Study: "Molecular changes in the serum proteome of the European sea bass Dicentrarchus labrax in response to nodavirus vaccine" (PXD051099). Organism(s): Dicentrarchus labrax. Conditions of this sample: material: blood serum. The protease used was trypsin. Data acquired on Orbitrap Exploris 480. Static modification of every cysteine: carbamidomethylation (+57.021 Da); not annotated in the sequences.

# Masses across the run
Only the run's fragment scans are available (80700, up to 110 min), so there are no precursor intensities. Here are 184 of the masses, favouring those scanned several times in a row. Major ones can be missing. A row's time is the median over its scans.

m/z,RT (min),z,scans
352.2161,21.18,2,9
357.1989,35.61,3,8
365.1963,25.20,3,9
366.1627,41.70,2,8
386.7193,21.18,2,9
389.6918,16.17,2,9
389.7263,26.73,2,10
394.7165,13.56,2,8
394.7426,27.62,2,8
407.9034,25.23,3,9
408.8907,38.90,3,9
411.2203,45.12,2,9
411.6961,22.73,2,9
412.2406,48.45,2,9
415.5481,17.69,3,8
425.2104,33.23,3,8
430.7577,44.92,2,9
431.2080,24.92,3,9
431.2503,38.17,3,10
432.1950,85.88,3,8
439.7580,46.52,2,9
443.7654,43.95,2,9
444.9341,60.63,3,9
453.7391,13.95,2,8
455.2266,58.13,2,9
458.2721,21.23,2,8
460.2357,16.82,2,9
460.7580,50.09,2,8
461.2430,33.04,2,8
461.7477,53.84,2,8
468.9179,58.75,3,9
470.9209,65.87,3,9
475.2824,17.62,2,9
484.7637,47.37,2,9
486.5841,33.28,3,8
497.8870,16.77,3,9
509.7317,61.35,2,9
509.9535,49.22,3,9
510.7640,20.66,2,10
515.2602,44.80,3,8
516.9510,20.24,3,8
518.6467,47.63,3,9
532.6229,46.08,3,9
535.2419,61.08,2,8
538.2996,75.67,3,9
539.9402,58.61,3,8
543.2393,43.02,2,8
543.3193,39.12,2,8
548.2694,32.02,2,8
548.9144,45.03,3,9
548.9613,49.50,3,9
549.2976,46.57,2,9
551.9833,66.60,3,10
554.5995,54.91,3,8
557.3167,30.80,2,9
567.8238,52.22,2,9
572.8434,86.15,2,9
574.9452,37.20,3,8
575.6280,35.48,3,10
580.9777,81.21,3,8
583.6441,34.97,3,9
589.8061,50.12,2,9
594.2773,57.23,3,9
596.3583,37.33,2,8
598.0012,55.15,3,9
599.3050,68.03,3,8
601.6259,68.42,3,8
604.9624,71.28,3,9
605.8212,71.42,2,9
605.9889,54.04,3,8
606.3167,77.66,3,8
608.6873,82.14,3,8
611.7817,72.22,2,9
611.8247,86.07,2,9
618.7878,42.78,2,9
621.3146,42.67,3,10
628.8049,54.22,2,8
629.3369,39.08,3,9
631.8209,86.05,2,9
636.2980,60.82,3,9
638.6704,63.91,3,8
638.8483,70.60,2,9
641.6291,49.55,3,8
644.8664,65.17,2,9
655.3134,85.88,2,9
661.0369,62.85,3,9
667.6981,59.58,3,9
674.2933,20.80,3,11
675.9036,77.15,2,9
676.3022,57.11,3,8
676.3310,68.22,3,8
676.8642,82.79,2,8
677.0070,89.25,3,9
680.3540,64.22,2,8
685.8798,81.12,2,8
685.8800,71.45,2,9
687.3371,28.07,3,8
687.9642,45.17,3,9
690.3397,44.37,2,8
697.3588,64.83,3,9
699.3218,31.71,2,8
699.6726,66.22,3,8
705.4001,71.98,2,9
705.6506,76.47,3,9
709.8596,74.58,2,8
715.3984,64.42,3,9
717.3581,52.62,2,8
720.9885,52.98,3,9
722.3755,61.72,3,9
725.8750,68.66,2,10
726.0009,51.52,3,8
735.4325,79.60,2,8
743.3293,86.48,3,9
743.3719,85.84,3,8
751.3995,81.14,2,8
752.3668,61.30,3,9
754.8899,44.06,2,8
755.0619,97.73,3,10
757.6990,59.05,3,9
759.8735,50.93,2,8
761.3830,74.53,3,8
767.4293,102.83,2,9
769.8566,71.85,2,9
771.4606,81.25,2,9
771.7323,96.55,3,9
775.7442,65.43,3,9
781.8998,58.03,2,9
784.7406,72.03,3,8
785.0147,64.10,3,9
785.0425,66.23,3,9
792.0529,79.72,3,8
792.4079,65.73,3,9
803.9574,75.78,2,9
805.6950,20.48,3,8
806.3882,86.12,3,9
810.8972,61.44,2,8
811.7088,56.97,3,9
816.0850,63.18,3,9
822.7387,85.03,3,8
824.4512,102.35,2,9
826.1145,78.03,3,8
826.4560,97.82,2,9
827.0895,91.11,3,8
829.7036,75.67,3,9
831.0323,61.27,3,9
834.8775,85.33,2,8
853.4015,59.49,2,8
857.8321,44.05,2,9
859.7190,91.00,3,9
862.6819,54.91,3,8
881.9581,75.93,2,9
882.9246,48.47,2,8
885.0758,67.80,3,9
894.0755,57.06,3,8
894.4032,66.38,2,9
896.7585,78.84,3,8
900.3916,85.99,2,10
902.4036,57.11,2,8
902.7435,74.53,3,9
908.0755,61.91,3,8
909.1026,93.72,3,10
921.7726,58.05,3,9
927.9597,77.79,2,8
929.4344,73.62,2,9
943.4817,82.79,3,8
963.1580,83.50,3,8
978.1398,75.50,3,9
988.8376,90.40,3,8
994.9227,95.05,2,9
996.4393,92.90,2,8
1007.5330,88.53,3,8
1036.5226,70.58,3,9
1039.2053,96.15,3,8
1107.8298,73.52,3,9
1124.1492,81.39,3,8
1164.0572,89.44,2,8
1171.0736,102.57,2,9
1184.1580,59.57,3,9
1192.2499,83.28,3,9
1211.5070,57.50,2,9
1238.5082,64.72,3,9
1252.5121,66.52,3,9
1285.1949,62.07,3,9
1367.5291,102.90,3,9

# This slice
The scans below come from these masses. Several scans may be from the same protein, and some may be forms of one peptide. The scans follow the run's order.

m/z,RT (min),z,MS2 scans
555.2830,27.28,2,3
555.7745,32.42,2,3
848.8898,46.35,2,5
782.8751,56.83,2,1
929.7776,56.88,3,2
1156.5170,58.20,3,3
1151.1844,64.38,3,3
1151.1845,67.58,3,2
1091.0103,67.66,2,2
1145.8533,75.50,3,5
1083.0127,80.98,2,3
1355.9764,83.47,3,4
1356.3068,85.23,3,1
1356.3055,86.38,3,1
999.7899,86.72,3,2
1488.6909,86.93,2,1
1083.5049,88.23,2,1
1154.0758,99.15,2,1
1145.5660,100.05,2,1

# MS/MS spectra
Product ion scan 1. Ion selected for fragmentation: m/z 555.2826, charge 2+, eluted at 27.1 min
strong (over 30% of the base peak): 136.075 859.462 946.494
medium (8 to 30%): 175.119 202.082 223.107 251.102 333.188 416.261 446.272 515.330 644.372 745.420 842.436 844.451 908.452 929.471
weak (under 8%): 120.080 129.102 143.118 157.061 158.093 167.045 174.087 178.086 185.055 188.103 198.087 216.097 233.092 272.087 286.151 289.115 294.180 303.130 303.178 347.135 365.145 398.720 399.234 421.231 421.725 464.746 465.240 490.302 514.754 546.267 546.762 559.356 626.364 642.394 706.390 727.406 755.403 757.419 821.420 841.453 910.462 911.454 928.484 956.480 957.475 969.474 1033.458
Candidate sequences:
* YSNTEVLQR (firm)
Source protein: Biotinidase (A0A8C4ELY3)
Peak assignments: 175.119 y1 | 303.178 y2 | 416.261 y3 | 515.330 y4 | 644.372 y5 | 745.420 y6 | 859.462 y7 | 946.494 y8 | 251.102 b2 | 365.145 b3 | 158.093 y1-NH3 | 286.151 y2-NH3 | 399.234 y3-NH3 | 626.364 y5-H2O | 727.406 y6-H2O | 841.453 y7-H2O | 842.436 y7-NH3 | 421.231 y7-H2O++ | 421.725 y7-NH3++ | 928.484 y8-H2O | 929.471 y8-NH3 | 464.746 y8-H2O++ | 465.240 y8-NH3++ | 233.092 b2-H2O | 347.135 b3-H2O | 223.107 a2 | 188.103 internal-NT-CO | 198.087 internal-NT-H2O | 216.097 internal-NT | 303.130 internal-SNT | 136.075 Imm-Y
Probably mixed in: SNSDM[+15.9949]LIGTR (2+, m/z 555.27): 202.082 b2 | 289.115 b3 | 333.188 y3 | 446.272 y4 | 559.356 y5 | 706.390 y6 | 821.420 y7 | 908.452 y8

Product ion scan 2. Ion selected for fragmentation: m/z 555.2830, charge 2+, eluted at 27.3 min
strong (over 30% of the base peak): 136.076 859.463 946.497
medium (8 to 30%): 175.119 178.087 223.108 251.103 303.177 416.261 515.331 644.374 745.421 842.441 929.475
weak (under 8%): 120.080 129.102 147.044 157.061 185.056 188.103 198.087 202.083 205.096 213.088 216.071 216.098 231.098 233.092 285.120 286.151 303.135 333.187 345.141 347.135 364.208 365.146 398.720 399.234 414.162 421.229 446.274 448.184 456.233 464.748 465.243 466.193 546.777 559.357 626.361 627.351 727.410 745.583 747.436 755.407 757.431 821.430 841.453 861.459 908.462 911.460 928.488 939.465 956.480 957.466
The same precursor as scan 1 and at about the same time. The peaks in common include scan 1's y1, y2, y3, y4, y5, y6, y7 and y8.
Candidate sequences:
* YSNTEVLQR (firm)
Source protein: Biotinidase (A0A8C4ELY3)
Peak assignments: 175.119 y1 | 303.177 y2 | 416.261 y3 | 515.331 y4 | 644.374 y5 | 745.421 y6 | 859.463 y7 | 946.497 y8 | 251.103 b2 | 365.146 b3 | 466.193 b4 | 286.151 y2-NH3 | 399.234 y3-NH3 | 626.361 y5-H2O | 627.351 y5-NH3 | 727.410 y6-H2O | 364.208 y6-H2O++ | 841.453 y7-H2O | 842.441 y7-NH3 | 421.229 y7-H2O++ | 928.488 y8-H2O | 929.475 y8-NH3 | 464.748 y8-H2O++ | 465.243 y8-NH3++ | 233.092 b2-H2O | 347.135 b3-H2O | 448.184 b4-H2O | 223.108 a2 | 188.103 internal-NT-CO | 198.087 internal-NT-H2O | 202.083 internal-SN | 213.088 internal-TE-H2O | 216.098 internal-NT | 231.098 internal-TE | 345.141 internal-NTE | 136.076 Imm-Y

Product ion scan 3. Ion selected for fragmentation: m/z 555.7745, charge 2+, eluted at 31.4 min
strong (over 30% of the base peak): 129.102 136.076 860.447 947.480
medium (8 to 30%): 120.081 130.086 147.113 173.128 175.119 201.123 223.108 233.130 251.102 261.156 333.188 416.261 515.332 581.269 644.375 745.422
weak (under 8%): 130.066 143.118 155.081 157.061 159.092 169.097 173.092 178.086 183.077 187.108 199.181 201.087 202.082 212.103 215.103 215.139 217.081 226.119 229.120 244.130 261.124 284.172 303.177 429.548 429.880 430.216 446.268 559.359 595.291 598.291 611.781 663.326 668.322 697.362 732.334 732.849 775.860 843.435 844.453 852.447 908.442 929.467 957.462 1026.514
Against scan 2, this peptide measures about 0.98 Da heavier. The peaks in common include scan 2's b2, y1, y2, y3, y4, y5 and y6. Moved by the same mass: that scan's y7 to 860.447, y8 to 947.480.
Candidate sequences:
* YSN[+0.9840]TEVLQR (firm)
Source protein: Biotinidase (A0A8C4ELY3)
Peak assignments: 175.119 y1 | 303.177 y2 | 416.261 y3 | 515.332 y4 | 644.375 y5 | 745.422 y6 | 860.447 y7 | 947.480 y8 | 251.102 b2 | 929.467 y8-H2O | 223.108 a2 | 201.123 internal-EV-CO | 217.081 internal-N[+0.9840]T | 229.120 internal-EV | 136.076 Imm-Y

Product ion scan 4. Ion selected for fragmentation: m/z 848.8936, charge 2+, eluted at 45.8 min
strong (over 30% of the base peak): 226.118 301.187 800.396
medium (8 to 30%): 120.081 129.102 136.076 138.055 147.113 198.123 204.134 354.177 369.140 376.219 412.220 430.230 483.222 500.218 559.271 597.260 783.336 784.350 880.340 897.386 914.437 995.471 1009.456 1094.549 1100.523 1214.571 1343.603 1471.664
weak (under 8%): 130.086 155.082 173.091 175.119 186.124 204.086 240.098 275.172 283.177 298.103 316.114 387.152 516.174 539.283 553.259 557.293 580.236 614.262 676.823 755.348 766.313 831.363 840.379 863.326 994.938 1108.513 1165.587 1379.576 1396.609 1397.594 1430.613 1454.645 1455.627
Candidate sequences:
* PQQENWNPCLEPGK (firm)
Source protein: Biotinidase (A0A8C4ELY3)
Peak assignments: 147.113 y1 | 204.134 y2 | 301.187 y3 | 430.230 y4 | 800.396 y7 | 914.437 y8 | 1100.523 y9 | 1214.571 y10 | 1343.603 y11 | 1471.664 y12 | 226.118 b2 | 354.177 b3 | 483.222 b4 | 597.260 b5 | 783.336 b6 | 897.386 b7 | 129.102 y1-H2O | 130.086 y1-NH3 | 186.124 y2-H2O | 283.177 y3-H2O | 412.220 y4-H2O | 1454.645 y12-NH3 | 580.236 b5-NH3 | 766.313 b6-NH3 | 1379.576 b11-NH3 | 198.123 a2 | 755.348 a6 | 840.379 parent-NH3++ | 155.082 internal-PG | 500.218 internal-PCLE

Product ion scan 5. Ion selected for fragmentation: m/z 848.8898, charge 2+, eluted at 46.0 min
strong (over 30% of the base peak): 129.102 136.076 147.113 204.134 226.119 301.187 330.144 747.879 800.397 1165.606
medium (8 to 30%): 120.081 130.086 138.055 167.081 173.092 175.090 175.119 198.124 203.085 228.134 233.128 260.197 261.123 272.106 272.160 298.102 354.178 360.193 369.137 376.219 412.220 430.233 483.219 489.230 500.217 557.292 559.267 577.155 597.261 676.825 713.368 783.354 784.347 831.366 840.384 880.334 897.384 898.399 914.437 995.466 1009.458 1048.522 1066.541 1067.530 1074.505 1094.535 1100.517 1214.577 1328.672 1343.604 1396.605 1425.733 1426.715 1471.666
Same precursor as scan 4 and at about the same time. Recurring here: that scan's y3, y4, y7, y8, y9, y10, y11 and y12.
Candidate sequences:
* PQQENWNPCLEPGK (firm)
Source protein: Biotinidase (A0A8C4ELY3)
Peak assignments: 147.113 y1 | 204.134 y2 | 301.187 y3 | 430.233 y4 | 800.397 y7 | 914.437 y8 | 1100.517 y9 | 1214.577 y10 | 1343.604 y11 | 1471.666 y12 | 226.119 b2 | 354.178 b3 | 483.219 b4 | 597.261 b5 | 897.384 b7 | 1396.605 b11 | 129.102 y1-H2O | 130.086 y1-NH3 | 412.220 y4-H2O | 198.124 a2 | 840.384 parent-NH3++ | 500.217 internal-PCLE

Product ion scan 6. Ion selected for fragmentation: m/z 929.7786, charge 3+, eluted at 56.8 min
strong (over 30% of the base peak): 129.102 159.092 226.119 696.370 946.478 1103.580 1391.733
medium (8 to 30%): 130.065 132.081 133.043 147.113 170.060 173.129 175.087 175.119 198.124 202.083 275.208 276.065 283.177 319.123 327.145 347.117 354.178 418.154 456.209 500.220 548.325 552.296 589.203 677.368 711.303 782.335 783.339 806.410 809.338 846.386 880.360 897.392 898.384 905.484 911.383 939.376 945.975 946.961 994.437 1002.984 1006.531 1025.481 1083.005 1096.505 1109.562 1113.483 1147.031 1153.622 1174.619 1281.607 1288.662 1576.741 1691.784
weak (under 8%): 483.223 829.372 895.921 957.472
Relative to scan 4, this peptide measures about 1090.54 Da heavier. Recurring here: that scan's b2, b3, b4, b6 and b7. Moved by the same mass: that scan's y3 to 1391.733 (y12 here).
Candidate sequences:
* PQQENWNPCLEPGKYSNTEVLQR (good)
Source protein: Biotinidase (A0A8C4ELY3)
Peak assignments: 175.119 y1 | 1109.562 y9 | 1391.733 y12 | 696.370 y12++ | 945.975 y16++ | 1281.607 y21++ | 226.119 b2 | 354.178 b3 | 483.223 b4 | 783.339 b6 | 897.392 b7 | 994.437 b8 | 880.360 b7-NH3 | 198.124 a2 | 283.177 internal-PGK | 500.220 internal-PCLE | 133.043 Imm-C(cam) | 159.092 Imm-W | 946.478 y16++ isotope

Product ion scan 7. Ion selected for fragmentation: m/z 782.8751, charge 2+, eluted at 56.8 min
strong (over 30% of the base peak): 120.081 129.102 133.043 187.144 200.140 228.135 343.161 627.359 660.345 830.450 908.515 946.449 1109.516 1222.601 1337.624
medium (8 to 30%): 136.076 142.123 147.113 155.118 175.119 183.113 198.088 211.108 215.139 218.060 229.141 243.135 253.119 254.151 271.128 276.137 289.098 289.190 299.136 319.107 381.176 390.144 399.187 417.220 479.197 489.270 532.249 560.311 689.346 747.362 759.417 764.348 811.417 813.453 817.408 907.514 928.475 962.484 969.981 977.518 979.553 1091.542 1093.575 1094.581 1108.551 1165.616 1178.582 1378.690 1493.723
Candidate sequences:
* NLDIYEQQ[+0.9840]AAEAAK (good)
* NLDIYEQ[+0.9840]QAAEAAK (speculative)
Source protein: Biotinidase (A0A8C4ELY3)
Peak assignments, assuming the first: 147.113 y1 | 289.190 y3 | 489.270 y5 | 560.311 y6 | 689.346 y7 | 817.408 y8 | 946.449 y9 | 1109.516 y10 | 1222.601 y11 | 1337.624 y12 | 228.135 b2 | 343.161 b3 | 129.102 y1-H2O | 211.108 b2-NH3 | 200.140 a2 | 136.076 Imm-Y

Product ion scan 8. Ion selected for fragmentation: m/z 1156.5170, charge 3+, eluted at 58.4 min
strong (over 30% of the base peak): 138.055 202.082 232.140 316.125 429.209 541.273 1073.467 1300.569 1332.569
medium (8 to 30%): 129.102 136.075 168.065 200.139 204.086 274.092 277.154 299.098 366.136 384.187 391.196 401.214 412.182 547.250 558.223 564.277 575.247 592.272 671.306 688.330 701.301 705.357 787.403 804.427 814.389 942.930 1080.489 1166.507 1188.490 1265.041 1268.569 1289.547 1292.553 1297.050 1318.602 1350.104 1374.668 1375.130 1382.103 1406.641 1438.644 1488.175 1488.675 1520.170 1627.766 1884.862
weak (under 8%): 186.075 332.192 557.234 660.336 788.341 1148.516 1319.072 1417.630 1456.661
Candidate sequences:
* SNNLYLVANM[+15.9949]GDM[+15.9949]QPCPLKTDPTSSCPPDGR (firm)
Source protein: Biotinidase (A0A8C4ELY3)
Peak assignments: 232.140 y2 | 541.273 y5 | 701.301 y6 | 788.341 y7 | 1073.467 y10 | 1188.490 y11 | 1289.547 y12 | 1417.630 y13 | 1627.766 y15 | 814.389 y15++ | 1884.862 y17 | 942.930 y17++ | 1080.489 y19++ | 1166.507 y21++ | 1297.050 y23++ | 1332.569 y24++ | 1382.103 y25++ | 1438.644 y26++ | 1520.170 y27++ | 202.082 b2 | 316.125 b3 | 429.209 b4 | 592.272 b5 | 705.357 b6 | 804.427 b7 | 1265.041 y23-CH4SO++ | 1300.569 y24-CH4SO++ | 1350.104 y25-CH4SO++ | 1406.641 y26-CH4SO++ | 1488.175 y27-CH4SO++ | 299.098 b3-NH3 | 412.182 b4-NH3 | 575.247 b5-NH3 | 688.330 b6-NH3 | 787.403 b7-NH3 | 1375.130 b25-H2O++ | 401.214 a4 | 564.277 a5 | 277.154 internal-LY | 391.196 internal-NLY | 136.075 Imm-Y | 1488.675 y27-CH4SO++ isotope

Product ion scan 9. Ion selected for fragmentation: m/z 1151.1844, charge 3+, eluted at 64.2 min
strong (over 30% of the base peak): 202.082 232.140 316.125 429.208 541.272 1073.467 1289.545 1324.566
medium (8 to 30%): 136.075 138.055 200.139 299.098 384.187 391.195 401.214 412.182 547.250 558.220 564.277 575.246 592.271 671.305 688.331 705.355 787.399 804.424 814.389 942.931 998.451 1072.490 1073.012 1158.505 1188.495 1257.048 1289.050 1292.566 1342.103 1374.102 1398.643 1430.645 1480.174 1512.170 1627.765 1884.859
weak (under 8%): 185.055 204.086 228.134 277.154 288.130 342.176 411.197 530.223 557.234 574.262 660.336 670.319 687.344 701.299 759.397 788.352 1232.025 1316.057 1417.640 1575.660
Compared with scan 8, the neutral mass is about 16.00 Da lighter. Recurring here: scan 8's y10, y11, y12, y13, y15, y15++, y17 and y17++. Shifted by that mass, divided by the ion's charge: scan 8's y19++ to 1072.490, y21++ to 1158.505, y23++ to 1289.050, y24++ to 1324.566, y25++ to 1374.102.
Candidate sequences:
* SNNLYLVANM[+15.9949]GDMQPCPLKTDPTSSCPPDGR (firm)
Source protein: Biotinidase (A0A8C4ELY3)
Peak assignments: 232.140 y2 | 541.272 y5 | 701.299 y6 | 1073.467 y10 | 1188.495 y11 | 1289.545 y12 | 1417.640 y13 | 1627.765 y15 | 814.389 y15++ | 1884.859 y17 | 942.931 y17++ | 1072.490 y19++ | 1158.505 y21++ | 1232.025 y22++ | 1289.050 y23++ | 1324.566 y24++ | 1374.102 y25++ | 1430.645 y26++ | 1512.170 y27++ | 202.082 b2 | 316.125 b3 | 429.208 b4 | 592.271 b5 | 705.355 b6 | 804.424 b7 | 998.451 y18-NH3++ | 1257.048 y23-CH4SO++ | 1292.566 y24-CH4SO++ | 1316.057 y24-NH3++ | 1342.103 y25-CH4SO++ | 1398.643 y26-CH4SO++ | 1480.174 y27-CH4SO++ | 185.055 b2-NH3 | 299.098 b3-NH3 | 411.197 b4-H2O | 412.182 b4-NH3 | 574.262 b5-H2O | 575.246 b5-NH3 | 687.344 b6-H2O | 688.331 b6-NH3 | 787.399 b7-NH3 | 288.130 a3 | 401.214 a4 | 564.277 a5 | 200.139 internal-NL-CO | 228.134 internal-NL | 277.154 internal-LY | 342.176 internal-NNL | 391.195 internal-NLY | 136.075 Imm-Y

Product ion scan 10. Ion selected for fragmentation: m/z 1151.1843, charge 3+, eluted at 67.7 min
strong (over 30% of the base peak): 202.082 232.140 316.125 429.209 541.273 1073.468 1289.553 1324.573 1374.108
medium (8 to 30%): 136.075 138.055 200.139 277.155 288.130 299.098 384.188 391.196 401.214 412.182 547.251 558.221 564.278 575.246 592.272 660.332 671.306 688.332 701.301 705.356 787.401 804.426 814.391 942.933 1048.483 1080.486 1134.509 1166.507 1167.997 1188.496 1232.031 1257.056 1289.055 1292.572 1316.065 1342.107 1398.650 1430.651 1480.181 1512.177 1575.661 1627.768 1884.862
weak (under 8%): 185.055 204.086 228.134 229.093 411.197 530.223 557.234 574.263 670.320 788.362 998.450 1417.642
Same precursor as scan 9, but 3 min later. A modification may sit on another residue here, which would move the fragments between the two sites. Recurring here: scan 9's y17, y17++, y22++, y23++, y24++, y25++, y26++ and y27++.
Candidate sequences:
* SNNLYLVANMGDM[+15.9949]QPCPLKTDPTSSCPPDGR (firm)
Source protein: Biotinidase (A0A8C4ELY3)
Peak assignments: 232.140 y2 | 541.273 y5 | 701.301 y6 | 1073.468 y10 | 1188.496 y11 | 1289.553 y12 | 1417.642 y13 | 1627.768 y15 | 814.391 y15++ | 1884.862 y17 | 942.933 y17++ | 1080.486 y19++ | 1166.507 y21++ | 1232.031 y22++ | 1289.055 y23++ | 1324.573 y24++ | 1374.108 y25++ | 1430.651 y26++ | 1512.177 y27++ | 202.082 b2 | 316.125 b3 | 429.209 b4 | 592.272 b5 | 705.356 b6 | 804.426 b7 | 998.450 y18-NH3++ | 1048.483 y19-CH4SO++ | 1134.509 y21-CH4SO++ | 1257.056 y23-CH4SO++ | 1292.572 y24-CH4SO++ | 1316.065 y24-NH3++ | 1342.107 y25-CH4SO++ | 1398.650 y26-CH4SO++ | 1480.181 y27-CH4SO++ | 185.055 b2-NH3 | 299.098 b3-NH3 | 411.197 b4-H2O | 412.182 b4-NH3 | 574.263 b5-H2O | 575.246 b5-NH3 | 688.332 b6-NH3 | 787.401 b7-NH3 | 288.130 a3 | 401.214 a4 | 564.278 a5 | 200.139 internal-NL-CO | 228.134 internal-NL | 229.093 internal-NN | 277.155 internal-LY | 391.196 internal-NLY | 136.075 Imm-Y

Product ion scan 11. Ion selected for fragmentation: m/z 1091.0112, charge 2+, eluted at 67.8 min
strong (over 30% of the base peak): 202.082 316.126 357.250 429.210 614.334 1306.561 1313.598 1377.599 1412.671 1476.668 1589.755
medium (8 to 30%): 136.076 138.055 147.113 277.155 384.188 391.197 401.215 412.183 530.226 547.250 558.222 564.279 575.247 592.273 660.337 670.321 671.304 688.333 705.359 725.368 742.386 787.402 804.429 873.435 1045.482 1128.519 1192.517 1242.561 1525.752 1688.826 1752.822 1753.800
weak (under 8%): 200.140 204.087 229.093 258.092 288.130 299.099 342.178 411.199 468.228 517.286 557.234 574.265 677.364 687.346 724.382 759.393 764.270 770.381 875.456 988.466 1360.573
Relative to scan 10, the neutral mass is about 1270.52 Da lighter. Recurring here: that scan's b2, b3, b4, b5, b6 and b7. Moved by the same mass: that scan's y13 to 147.113 (y1 here), y15 to 357.250 (y3 here), y17 to 614.334 (y5 here).
Candidate sequences:
* SNNLYLVANM[+15.9949]GDMQPCPLK (firm)
Source protein: Biotinidase (A0A8C4ELY3)
Peak assignments: 147.113 y1 | 357.250 y3 | 517.286 y4 | 614.334 y5 | 742.386 y6 | 873.435 y7 | 988.466 y8 | 1045.482 y9 | 1192.517 y10 | 1306.561 y11 | 1377.599 y12 | 1476.668 y13 | 1589.755 y14 | 1752.822 y15 | 202.082 b2 | 316.126 b3 | 429.210 b4 | 592.273 b5 | 705.359 b6 | 804.429 b7 | 875.456 b8 | 725.368 y6-NH3 | 1128.519 y10-CH4SO | 1242.561 y11-CH4SO | 1313.598 y12-CH4SO | 1360.573 y12-NH3 | 1412.671 y13-CH4SO | 1525.752 y14-CH4SO | 1688.826 y15-CH4SO | 299.099 b3-NH3 | 411.199 b4-H2O | 412.183 b4-NH3 | 574.265 b5-H2O | 575.247 b5-NH3 | 687.346 b6-H2O | 688.333 b6-NH3 | 787.402 b7-NH3 | 288.130 a3 | 401.215 a4 | 564.279 a5 | 677.364 a6 | 229.093 internal-NN | 258.092 internal-PC | 277.155 internal-LY | 342.178 internal-NNL | 391.197 internal-NLY | 468.228 internal-PCPL | 136.076 Imm-Y

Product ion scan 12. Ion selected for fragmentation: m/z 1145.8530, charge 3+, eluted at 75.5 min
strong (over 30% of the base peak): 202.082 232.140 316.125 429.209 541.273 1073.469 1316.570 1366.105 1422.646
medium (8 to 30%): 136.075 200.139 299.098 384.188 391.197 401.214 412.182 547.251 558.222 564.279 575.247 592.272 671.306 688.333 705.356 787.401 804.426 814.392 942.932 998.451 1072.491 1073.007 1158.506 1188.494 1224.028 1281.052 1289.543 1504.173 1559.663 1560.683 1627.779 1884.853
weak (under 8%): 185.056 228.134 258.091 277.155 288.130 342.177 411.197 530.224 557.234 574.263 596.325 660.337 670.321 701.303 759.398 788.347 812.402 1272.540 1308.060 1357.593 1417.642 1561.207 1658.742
Compared with scan 10, the neutral mass is about 15.99 Da lighter. Shared peaks include scan 10's y10, y11, y12, y13, y15, y15++, y17 and y17++. Moved by the same mass, divided by the ion's charge: that scan's y19++ to 1072.491, y21++ to 1158.506, y22++ to 1224.028, y23++ to 1281.052, y24++ to 1316.570.
Candidate sequences:
* SNNLYLVANMGDMQPCPLKTDPTSSCPPDGR (firm)
Source protein: Biotinidase (A0A8C4ELY3)
Peak assignments: 232.140 y2 | 541.273 y5 | 701.303 y6 | 1073.469 y10 | 1188.494 y11 | 1289.543 y12 | 1417.642 y13 | 1627.779 y15 | 814.392 y15++ | 1884.853 y17 | 942.932 y17++ | 1072.491 y19++ | 1158.506 y21++ | 1224.028 y22++ | 1281.052 y23++ | 1316.570 y24++ | 1366.105 y25++ | 1422.646 y26++ | 1504.173 y27++ | 202.082 b2 | 316.125 b3 | 429.209 b4 | 592.272 b5 | 705.356 b6 | 804.426 b7 | 998.451 y18-NH3++ | 1308.060 y24-NH3++ | 1357.593 y25-NH3++ | 185.056 b2-NH3 | 299.098 b3-NH3 | 411.197 b4-H2O | 412.182 b4-NH3 | 574.263 b5-H2O | 575.247 b5-NH3 | 688.333 b6-NH3 | 787.401 b7-NH3 | 288.130 a3 | 401.214 a4 | 564.279 a5 | 200.139 internal-NL-CO | 228.134 internal-NL | 258.091 internal-PC | 277.155 internal-LY | 342.177 internal-NNL | 391.197 internal-NLY | 596.325 internal-PCPLK | 136.075 Imm-Y

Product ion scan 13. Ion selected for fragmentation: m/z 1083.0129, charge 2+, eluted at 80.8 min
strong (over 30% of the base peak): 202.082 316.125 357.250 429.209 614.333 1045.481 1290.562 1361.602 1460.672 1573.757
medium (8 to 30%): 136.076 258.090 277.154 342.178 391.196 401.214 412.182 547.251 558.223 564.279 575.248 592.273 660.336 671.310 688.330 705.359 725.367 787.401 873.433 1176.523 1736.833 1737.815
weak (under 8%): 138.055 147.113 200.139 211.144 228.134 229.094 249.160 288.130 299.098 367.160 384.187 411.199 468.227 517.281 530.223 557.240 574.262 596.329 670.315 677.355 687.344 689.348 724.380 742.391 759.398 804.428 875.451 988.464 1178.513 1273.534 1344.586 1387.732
Compared with scan 11, this peptide measures about 16.00 Da lighter. Recurring here: that scan's y1, y3, y4, y5, y6, y7, y8 and y9. Moved by the same mass: that scan's y10 to 1176.523, y11 to 1290.562, y12 to 1361.602, y13 to 1460.672, y14 to 1573.757.
Candidate sequences:
* SNNLYLVANMGDMQPCPLK (firm)
Source protein: Biotinidase (A0A8C4ELY3)
Peak assignments: 147.113 y1 | 357.250 y3 | 517.281 y4 | 614.333 y5 | 742.391 y6 | 873.433 y7 | 988.464 y8 | 1045.481 y9 | 1176.523 y10 | 1290.562 y11 | 1361.602 y12 | 1460.672 y13 | 1573.757 y14 | 202.082 b2 | 316.125 b3 | 429.209 b4 | 592.273 b5 | 705.359 b6 | 804.428 b7 | 725.367 y6-NH3 | 1273.534 y11-NH3 | 1344.586 y12-NH3 | 299.098 b3-NH3 | 411.199 b4-H2O | 412.182 b4-NH3 | 574.262 b5-H2O | 575.248 b5-NH3 | 687.344 b6-H2O | 688.330 b6-NH3 | 787.401 b7-NH3 | 288.130 a3 | 401.214 a4 | 564.279 a5 | 200.139 internal-NL-CO | 211.144 internal-PL | 228.134 internal-NL | 229.094 internal-NN | 249.160 internal-LY-CO | 258.090 internal-PC | 277.154 internal-LY | 342.178 internal-NNL | 391.196 internal-NLY | 468.227 internal-PCPL | 136.076 Imm-Y

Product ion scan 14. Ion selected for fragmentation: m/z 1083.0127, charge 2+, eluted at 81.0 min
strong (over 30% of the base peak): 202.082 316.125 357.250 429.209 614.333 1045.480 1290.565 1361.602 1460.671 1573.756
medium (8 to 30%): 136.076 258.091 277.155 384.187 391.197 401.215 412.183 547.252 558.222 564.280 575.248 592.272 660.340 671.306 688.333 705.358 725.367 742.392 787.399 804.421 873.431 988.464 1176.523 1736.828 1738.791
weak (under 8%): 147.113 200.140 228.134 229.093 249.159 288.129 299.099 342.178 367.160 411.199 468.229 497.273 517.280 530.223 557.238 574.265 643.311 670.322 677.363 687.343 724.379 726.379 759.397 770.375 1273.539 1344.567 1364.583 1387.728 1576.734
Same precursor as scan 13 and at about the same time. Shared peaks include that scan's y7, y8, y9, y10, y11, y12, y13 and y14.
Candidate sequences:
* SNNLYLVANMGDMQPCPLK (firm)
Source protein: Biotinidase (A0A8C4ELY3)
Peak assignments: 147.113 y1 | 357.250 y3 | 517.280 y4 | 614.333 y5 | 742.392 y6 | 873.431 y7 | 988.464 y8 | 1045.480 y9 | 1176.523 y10 | 1290.565 y11 | 1361.602 y12 | 1460.671 y13 | 1573.756 y14 | 1736.828 y15 | 202.082 b2 | 316.125 b3 | 429.209 b4 | 592.272 b5 | 705.358 b6 | 804.421 b7 | 725.367 y6-NH3 | 1273.539 y11-NH3 | 1344.567 y12-NH3 | 299.099 b3-NH3 | 411.199 b4-H2O | 412.183 b4-NH3 | 574.265 b5-H2O | 575.248 b5-NH3 | 687.343 b6-H2O | 688.333 b6-NH3 | 787.399 b7-NH3 | 288.129 a3 | 401.215 a4 | 564.280 a5 | 677.363 a6 | 200.140 internal-NL-CO | 228.134 internal-NL | 229.093 internal-NN | 249.159 internal-LY-CO | 258.091 internal-PC | 277.155 internal-LY | 342.178 internal-NNL | 391.197 internal-NLY | 468.229 internal-PCPL | 136.076 Imm-Y

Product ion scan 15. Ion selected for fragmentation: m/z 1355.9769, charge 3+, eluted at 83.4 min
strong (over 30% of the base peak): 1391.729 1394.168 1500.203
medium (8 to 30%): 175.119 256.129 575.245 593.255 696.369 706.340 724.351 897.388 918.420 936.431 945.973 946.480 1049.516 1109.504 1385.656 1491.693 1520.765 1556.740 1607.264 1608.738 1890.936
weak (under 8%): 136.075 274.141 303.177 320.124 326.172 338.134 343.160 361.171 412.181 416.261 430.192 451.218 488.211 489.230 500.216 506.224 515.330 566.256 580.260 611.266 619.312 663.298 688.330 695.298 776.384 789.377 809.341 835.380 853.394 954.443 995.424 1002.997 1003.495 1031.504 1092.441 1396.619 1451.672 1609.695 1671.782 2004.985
Relative to scan 6, this peptide measures about 1278.59 Da heavier. The peaks in common include scan 6's y1, y12, y12++ and y16++.
Candidate sequences:
* SSVSSYLETIPDPQQENWNPCLEPGKYSNTEVLQR (firm)
Source protein: Biotinidase (A0A8C4ELY3)
Peak assignments: 175.119 y1 | 303.177 y2 | 416.261 y3 | 515.330 y4 | 1391.729 y12 | 696.369 y12++ | 1520.765 y13 | 1890.936 y16 | 945.973 y16++ | 2004.985 y17 | 1002.997 y17++ | 1394.168 y23++ | 1451.672 y24++ | 1500.203 y25++ | 1556.740 y26++ | 1607.264 y27++ | 1671.782 y28++ | 274.141 b3 | 361.171 b4 | 611.266 b6 | 724.351 b7 | 853.394 b8 | 954.443 b9 | 1385.656 y23-NH3++ | 1491.693 y25-NH3++ | 256.129 b3-H2O | 343.160 b4-H2O | 430.192 b5-H2O | 593.255 b6-H2O | 706.340 b7-H2O | 835.380 b8-H2O | 936.431 b9-H2O | 1049.516 b10-H2O | 320.124 internal-SSY-H2O | 326.172 internal-IPD | 338.134 internal-SSY | 451.218 internal-SSYL | 500.216 internal-PCLE | 566.256 internal-PDPQQ | 695.298 internal-PDPQQE | 136.075 Imm-Y | 946.480 y16++ isotope | 1003.495 y17++ isotope

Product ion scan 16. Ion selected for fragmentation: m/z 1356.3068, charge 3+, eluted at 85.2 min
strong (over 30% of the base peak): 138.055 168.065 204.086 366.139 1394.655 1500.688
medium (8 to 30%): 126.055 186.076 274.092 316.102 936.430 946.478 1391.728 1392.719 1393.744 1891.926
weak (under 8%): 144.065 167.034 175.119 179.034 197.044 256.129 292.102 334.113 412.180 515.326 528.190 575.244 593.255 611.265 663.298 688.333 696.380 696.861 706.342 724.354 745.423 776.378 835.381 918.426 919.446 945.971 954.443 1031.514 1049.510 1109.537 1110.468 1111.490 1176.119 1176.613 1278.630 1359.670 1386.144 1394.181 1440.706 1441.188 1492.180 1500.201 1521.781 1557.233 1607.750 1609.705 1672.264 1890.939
Candidate sequences:
* SSVSSYLETIPDPQQENWNPCLEPGKYSN[+0.9840]TEVLQR (speculative)
* SSVSSYLETIPDPQQEN[+0.9840]WNPCLEPGKYSNTEVLQR (speculative)
* SSVSSYLETIPDPQQENWN[+0.9840]PCLEPGKYSNTEVLQR (speculative)
* SSVSSYLETIPDPQ[+0.9840]QENWNPCLEPGKYSNTEVLQR (speculative)
Source protein: Biotinidase (A0A8C4ELY3), if the peptide is right
Peak assignments, assuming the first: 175.119 y1 | 515.326 y4 | 745.423 y6 | 1392.719 y12 | 696.861 y12++ | 1521.781 y13 | 1891.926 y16 | 946.478 y16++ | 1394.655 y23++ | 1500.688 y25++ | 1557.233 y26++ | 1607.750 y27++ | 1672.264 y28++ | 611.265 b6 | 724.354 b7 | 954.443 b9 | 1278.630 y11-NH3 | 688.333 y12-NH3++ | 1386.144 y23-NH3++ | 1492.180 y25-NH3++ | 256.129 b3-H2O | 593.255 b6-H2O | 706.342 b7-H2O | 835.381 b8-H2O | 936.430 b9-H2O | 1049.510 b10-H2O

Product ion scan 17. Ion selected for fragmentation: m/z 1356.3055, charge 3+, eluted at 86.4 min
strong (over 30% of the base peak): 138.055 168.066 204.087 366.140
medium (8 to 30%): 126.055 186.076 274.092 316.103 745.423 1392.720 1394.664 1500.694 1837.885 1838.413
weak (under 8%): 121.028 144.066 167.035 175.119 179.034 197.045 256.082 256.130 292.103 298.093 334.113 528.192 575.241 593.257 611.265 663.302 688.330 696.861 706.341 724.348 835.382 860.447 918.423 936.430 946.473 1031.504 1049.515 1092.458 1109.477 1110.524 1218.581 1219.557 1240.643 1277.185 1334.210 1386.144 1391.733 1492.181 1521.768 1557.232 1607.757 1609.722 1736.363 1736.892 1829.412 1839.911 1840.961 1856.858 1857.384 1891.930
Against scan 15, this peptide measures about 0.99 Da heavier. Shared peaks include scan 15's b6, b7 and y1. Shifted by that mass, divided by the ion's charge: that scan's y12 to 1392.720, y12++ to 696.861, y13 to 1521.768, y16 to 1891.930, y16++ to 946.473.
Candidate sequences:
* SSVSSYLETIPDPQQENWNPCLEPGKYSN[+0.9840]TEVLQR (good)
Source protein: Biotinidase (A0A8C4ELY3)
Peak assignments: 175.119 y1 | 745.423 y6 | 860.447 y7 | 1110.524 y9 | 1392.720 y12 | 696.861 y12++ | 1521.768 y13 | 1891.930 y16 | 946.473 y16++ | 1394.664 y23++ | 1500.694 y25++ | 1557.232 y26++ | 1607.757 y27++ | 611.265 b6 | 724.348 b7 | 1386.144 y23-NH3++ | 1492.181 y25-NH3++ | 256.130 b3-H2O | 593.257 b6-H2O | 706.341 b7-H2O | 835.382 b8-H2O | 936.430 b9-H2O | 1049.515 b10-H2O

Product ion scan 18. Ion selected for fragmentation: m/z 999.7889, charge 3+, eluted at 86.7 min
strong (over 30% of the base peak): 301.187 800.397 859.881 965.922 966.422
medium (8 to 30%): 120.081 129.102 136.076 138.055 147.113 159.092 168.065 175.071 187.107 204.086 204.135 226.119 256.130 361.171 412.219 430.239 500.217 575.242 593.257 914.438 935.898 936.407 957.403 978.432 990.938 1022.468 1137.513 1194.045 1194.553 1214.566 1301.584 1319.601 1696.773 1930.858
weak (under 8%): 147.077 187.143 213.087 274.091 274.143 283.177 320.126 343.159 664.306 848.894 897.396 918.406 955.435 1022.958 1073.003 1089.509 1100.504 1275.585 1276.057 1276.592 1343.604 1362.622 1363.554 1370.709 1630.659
Compared with scan 15, the neutral mass is about 1068.56 Da lighter. Recurring here: that scan's b3 and b4. Moved by the same mass, divided by the ion's charge: scan 15's y25++ to 965.922 (y16++ here), y26++ to 1022.468 (y17++ here), y27++ to 1073.003 (y18++ here), y28++ to 1137.513 (y19++ here).
Candidate sequences:
* SSVSSYLETIPDPQQENWNPCLEPGK, carrying a sodium ion in place of a proton (+21.982 Da) at an undetermined site (good)
Source protein: Biotinidase (A0A8C4ELY3)
Peak assignments: 147.113 y1 | 204.135 y2 | 301.187 y3 | 800.397 y7 | 914.438 y8 | 1100.504 y9 | 1214.566 y10 | 1343.604 y11 | 1696.773 y14 | 848.894 y14++ | 1930.858 y16 | 965.922 y16++ | 1022.468 y17++ | 1073.003 y18++ | 1137.513 y19++ | 1194.045 y20++ | 1275.585 y21++ | 1362.622 y23++ | 175.071 b2 | 274.143 b3 | 361.171 b4 | 1301.584 b12 | 129.102 y1-H2O | 187.107 y2-NH3 | 283.177 y3-H2O | 412.219 y4-H2O | 957.403 y16-NH3++ | 256.130 b3-H2O | 343.159 b4-H2O | 593.257 b6-H2O | 147.077 a2 | 226.119 internal-PQ | 500.217 internal-PCLE | 136.076 Imm-Y | 159.092 Imm-W | 966.422 y16++ isotope | 1194.553 y20++ isotope

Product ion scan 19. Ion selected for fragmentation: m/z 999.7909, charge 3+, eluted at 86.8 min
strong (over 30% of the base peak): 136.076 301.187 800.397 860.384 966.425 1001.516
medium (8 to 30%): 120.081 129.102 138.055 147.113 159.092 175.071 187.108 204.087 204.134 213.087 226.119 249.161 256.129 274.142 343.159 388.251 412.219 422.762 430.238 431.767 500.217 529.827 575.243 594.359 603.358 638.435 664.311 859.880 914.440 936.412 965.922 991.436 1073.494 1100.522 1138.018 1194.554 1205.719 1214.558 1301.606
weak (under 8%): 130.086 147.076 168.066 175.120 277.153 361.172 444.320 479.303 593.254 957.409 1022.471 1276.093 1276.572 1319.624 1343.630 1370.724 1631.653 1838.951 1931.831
The same precursor as scan 18 and at about the same time. Shared peaks include that scan's y2, y3, y7, y8, y9, y10, y16++ and y17++.
Candidate sequences:
* SSVSSYLETIPDPQQENWNPCLEPGK + a sodium ion in place of a proton (+21.982 Da) (site open) (good)
Source protein: Biotinidase (A0A8C4ELY3)
Peak assignments: 147.113 y1 | 204.134 y2 | 301.187 y3 | 800.397 y7 | 914.440 y8 | 1100.522 y9 | 1214.558 y10 | 965.922 y16++ | 1022.471 y17++ | 175.071 b2 | 274.142 b3 | 361.172 b4 | 129.102 y1-H2O | 130.086 y1-NH3 | 187.108 y2-NH3 | 412.219 y4-H2O | 957.409 y16-NH3++ | 256.129 b3-H2O | 343.159 b4-H2O | 593.254 b6-H2O | 147.076 a2 | 226.119 internal-PQ | 249.161 internal-YL-CO | 277.153 internal-YL | 500.217 internal-PCLE | 136.076 Imm-Y | 159.092 Imm-W | 966.425 y16++ isotope

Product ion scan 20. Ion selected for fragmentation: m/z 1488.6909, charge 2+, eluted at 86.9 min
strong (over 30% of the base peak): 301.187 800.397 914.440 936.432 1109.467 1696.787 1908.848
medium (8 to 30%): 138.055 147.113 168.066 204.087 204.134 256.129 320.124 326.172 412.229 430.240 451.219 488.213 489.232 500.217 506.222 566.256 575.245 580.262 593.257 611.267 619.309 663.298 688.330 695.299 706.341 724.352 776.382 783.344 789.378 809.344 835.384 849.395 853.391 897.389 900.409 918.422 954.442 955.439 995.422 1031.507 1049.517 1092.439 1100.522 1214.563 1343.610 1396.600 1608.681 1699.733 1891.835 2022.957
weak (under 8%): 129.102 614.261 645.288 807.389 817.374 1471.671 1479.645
Candidate sequences:
* SSVSSYLETIPDPQQENWNPCLEPGK with an M+1 precursor (firm)
Source protein: Biotinidase (A0A8C4ELY3)
Peak assignments: 147.113 y1 | 204.134 y2 | 301.187 y3 | 800.397 y7 | 914.440 y8 | 1100.522 y9 | 1214.563 y10 | 1343.610 y11 | 1471.671 y12 | 1696.787 y14 | 1908.848 y16 | 611.267 b6 | 724.352 b7 | 853.391 b8 | 954.442 b9 | 129.102 y1-H2O | 1891.835 y16-NH3 | 256.129 b3-H2O | 593.257 b6-H2O | 706.341 b7-H2O | 835.384 b8-H2O | 936.432 b9-H2O | 1049.517 b10-H2O | 326.172 internal-IPD | 451.219 internal-SSYL | 500.217 internal-PCLE | 566.256 internal-PDPQQ | 695.299 internal-PDPQQE | 783.344 internal-PQQENW | 955.439 b9 isotope

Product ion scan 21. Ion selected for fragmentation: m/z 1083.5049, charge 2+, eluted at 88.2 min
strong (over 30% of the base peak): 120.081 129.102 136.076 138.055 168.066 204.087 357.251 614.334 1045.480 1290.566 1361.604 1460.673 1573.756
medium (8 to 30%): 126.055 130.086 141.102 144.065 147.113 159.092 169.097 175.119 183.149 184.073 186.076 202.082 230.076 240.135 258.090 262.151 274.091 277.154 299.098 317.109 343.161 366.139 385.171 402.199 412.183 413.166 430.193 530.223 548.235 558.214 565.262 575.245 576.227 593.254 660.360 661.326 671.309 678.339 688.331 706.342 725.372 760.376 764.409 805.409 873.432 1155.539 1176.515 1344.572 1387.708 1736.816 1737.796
Relative to scan 13, the neutral mass is about 0.98 Da heavier. Recurring here: scan 13's y5, y7, y9, y10, y11, y12, y13 and y14. Moved by the same mass: scan 13's b3 to 317.109, b4 to 430.193, b5 to 593.254, b6 to 706.342, b7 to 805.409.
Candidate sequences:
* SNN[+0.9840]LYLVANMGDMQPCPLK (good)
* SN[+0.9840]NLYLVANMGDMQPCPLK (speculative)
Source protein: Biotinidase (A0A8C4ELY3)
Peak assignments, assuming the first: 147.113 y1 | 357.251 y3 | 614.334 y5 | 873.432 y7 | 1045.480 y9 | 1176.515 y10 | 1290.566 y11 | 1361.604 y12 | 1460.673 y13 | 1573.756 y14 | 1736.816 y15 | 202.082 b2 | 317.109 b3 | 430.193 b4 | 593.254 b5 | 706.342 b6 | 805.409 b7 | 129.102 y1-H2O | 130.086 y1-NH3 | 725.372 y6-NH3 | 1344.572 y12-NH3 | 184.073 b2-H2O | 299.098 b3-H2O | 412.183 b4-H2O | 413.166 b4-NH3 | 575.245 b5-H2O | 576.227 b5-NH3 | 688.331 b6-H2O | 402.199 a4 | 565.262 a5 | 230.076 internal-NN[+0.9840] | 258.090 internal-PC | 277.154 internal-LY | 343.161 internal-NN[+0.9840]L | 136.076 Imm-Y

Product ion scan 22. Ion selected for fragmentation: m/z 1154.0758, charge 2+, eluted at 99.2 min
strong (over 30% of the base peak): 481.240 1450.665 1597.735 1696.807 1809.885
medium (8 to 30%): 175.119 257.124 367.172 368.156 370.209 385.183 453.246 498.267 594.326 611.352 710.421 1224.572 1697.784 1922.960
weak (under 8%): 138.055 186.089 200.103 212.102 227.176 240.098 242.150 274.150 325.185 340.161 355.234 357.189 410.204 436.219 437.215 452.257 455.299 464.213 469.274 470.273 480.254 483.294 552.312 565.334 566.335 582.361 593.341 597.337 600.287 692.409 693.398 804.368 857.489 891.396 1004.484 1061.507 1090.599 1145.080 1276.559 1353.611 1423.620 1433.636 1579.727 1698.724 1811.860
Candidate sequences:
* QGAQILVFPEYGLSGFYFDR (firm)
Source protein: Biotinidase (A0A8C4ELY3)
Peak assignments: 175.119 y1 | 437.215 y3 | 804.368 y6 | 891.396 y7 | 1004.484 y8 | 1061.507 y9 | 1224.572 y10 | 1353.611 y11 | 1450.665 y12 | 1597.735 y13 | 1696.807 y14 | 1809.885 y15 | 1922.960 y16 | 186.089 b2 | 257.124 b3 | 385.183 b4 | 498.267 b5 | 611.352 b6 | 710.421 b7 | 857.489 b8 | 1433.636 y12-NH3 | 1579.727 y13-H2O | 240.098 b3-NH3 | 367.172 b4-H2O | 368.156 b4-NH3 | 480.254 b5-H2O | 481.240 b5-NH3 | 593.341 b6-H2O | 594.326 b6-NH3 | 692.409 b7-H2O | 693.398 b7-NH3 | 357.189 a4 | 470.273 a5 | 1145.080 parent-H2O++ | 200.103 internal-AQ | 227.176 internal-IL | 242.150 internal-QI | 355.234 internal-QIL | 370.209 internal-GAQI

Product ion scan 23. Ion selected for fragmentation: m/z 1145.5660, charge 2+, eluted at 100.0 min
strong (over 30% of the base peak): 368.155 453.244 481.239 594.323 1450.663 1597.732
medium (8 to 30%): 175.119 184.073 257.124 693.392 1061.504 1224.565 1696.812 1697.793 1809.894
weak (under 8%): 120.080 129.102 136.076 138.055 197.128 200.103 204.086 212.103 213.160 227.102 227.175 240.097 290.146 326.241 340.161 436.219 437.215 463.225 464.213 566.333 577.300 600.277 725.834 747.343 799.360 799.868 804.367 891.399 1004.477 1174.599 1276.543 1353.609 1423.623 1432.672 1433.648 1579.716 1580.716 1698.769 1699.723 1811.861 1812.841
Relative to scan 22, this peptide measures about 17.02 Da lighter. Recurring here: scan 22's y8, y9, y10, y11, y12, y13, y14 and y15. Shifted by that mass: that scan's b3 to 240.097, b4 to 368.155, b5 to 481.239, b6 to 594.323, b7 to 693.392.
Candidate sequences:
* [-17.0265]-QGAQILVFPEYGLSGFYFDR (firm)
Source protein: Biotinidase (A0A8C4ELY3)
Peak assignments: 175.119 y1 | 290.146 y2 | 437.215 y3 | 600.277 y4 | 747.343 y5 | 804.367 y6 | 891.399 y7 | 1004.477 y8 | 1061.504 y9 | 1224.565 y10 | 1353.609 y11 | 1450.663 y12 | 725.834 y12++ | 1597.732 y13 | 1696.812 y14 | 1809.894 y15 | 240.097 b3 | 368.155 b4 | 481.239 b5 | 594.323 b6 | 693.392 b7 | 1433.648 y12-NH3 | 1579.716 y13-H2O | 1580.716 y13-NH3 | 463.225 b5-H2O | 464.213 b5-NH3 | 577.300 b6-NH3 | 212.103 a3 | 340.161 a4 | 453.244 a5 | 200.103 internal-AQ | 213.160 internal-LV | 227.102 internal-PE | 227.175 internal-IL | 257.124 internal-GAQ | 326.241 internal-ILV | 120.080 Imm-F | 136.076 Imm-Y

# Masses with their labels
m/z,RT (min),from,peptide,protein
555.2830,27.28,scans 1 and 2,YSNTEVLQR,Biotinidase (A0A8C4ELY3)
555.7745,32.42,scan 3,YSN[+0.9840]TEVLQR,Biotinidase (A0A8C4ELY3)
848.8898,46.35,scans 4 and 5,PQQENWNPCLEPGK,Biotinidase (A0A8C4ELY3)
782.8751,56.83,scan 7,NLDIYEQQ[+0.9840]AAEAAK (site uncertain),Biotinidase (A0A8C4ELY3)
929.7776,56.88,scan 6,PQQENWNPCLEPGKYSNTEVLQR,Biotinidase (A0A8C4ELY3)
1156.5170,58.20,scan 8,SNNLYLVANM[+15.9949]GDM[+15.9949]QPCPLKTDPTSSCPPDGR,Biotinidase (A0A8C4ELY3)
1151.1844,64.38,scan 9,SNNLYLVANM[+15.9949]GDMQPCPLKTDPTSSCPPDGR,Biotinidase (A0A8C4ELY3)
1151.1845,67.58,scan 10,SNNLYLVANMGDM[+15.9949]QPCPLKTDPTSSCPPDGR,Biotinidase (A0A8C4ELY3)
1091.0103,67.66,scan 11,SNNLYLVANM[+15.9949]GDMQPCPLK,Biotinidase (A0A8C4ELY3)
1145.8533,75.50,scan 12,SNNLYLVANMGDMQPCPLKTDPTSSCPPDGR,Biotinidase (A0A8C4ELY3)
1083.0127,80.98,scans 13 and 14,SNNLYLVANMGDMQPCPLK,Biotinidase (A0A8C4ELY3)
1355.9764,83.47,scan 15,SSVSSYLETIPDPQQENWNPCLEPGKYSNTEVLQR,Biotinidase (A0A8C4ELY3)
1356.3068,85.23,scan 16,SSVSSYLETIPDPQQENWNPCLEPGKYSN[+0.9840]TEVLQR (only a guess),"Biotinidase (A0A8C4ELY3), if the peptide is right"
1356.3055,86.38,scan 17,SSVSSYLETIPDPQQENWNPCLEPGKYSN[+0.9840]TEVLQR,Biotinidase (A0A8C4ELY3)
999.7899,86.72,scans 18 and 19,SSVSSYLETIPDPQQENWNPCLEPGK with a sodium ion in place of a proton (+21.982 Da); the site is not settled,Biotinidase (A0A8C4ELY3)
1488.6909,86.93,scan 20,SSVSSYLETIPDPQQENWNPCLEPGK with an M+1 precursor,Biotinidase (A0A8C4ELY3)
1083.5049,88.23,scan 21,SNN[+0.9840]LYLVANMGDMQPCPLK (site uncertain),Biotinidase (A0A8C4ELY3)
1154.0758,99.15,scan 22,QGAQILVFPEYGLSGFYFDR,Biotinidase (A0A8C4ELY3)
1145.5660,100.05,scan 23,[-17.0265]-QGAQILVFPEYGLSGFYFDR,Biotinidase (A0A8C4ELY3)

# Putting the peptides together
- Scans 1, 2, 3, 4, 5, 6, 7, 8, 9, 10, 11, 12, 13, 14, 15, 17, 18, 19, 20, 21, 22 and 23: 9 peptides of Biotinidase (A0A8C4ELY3). These scans cover residues 78-146 and 153-183 of its 537 residues. Scan 16 may belong here too.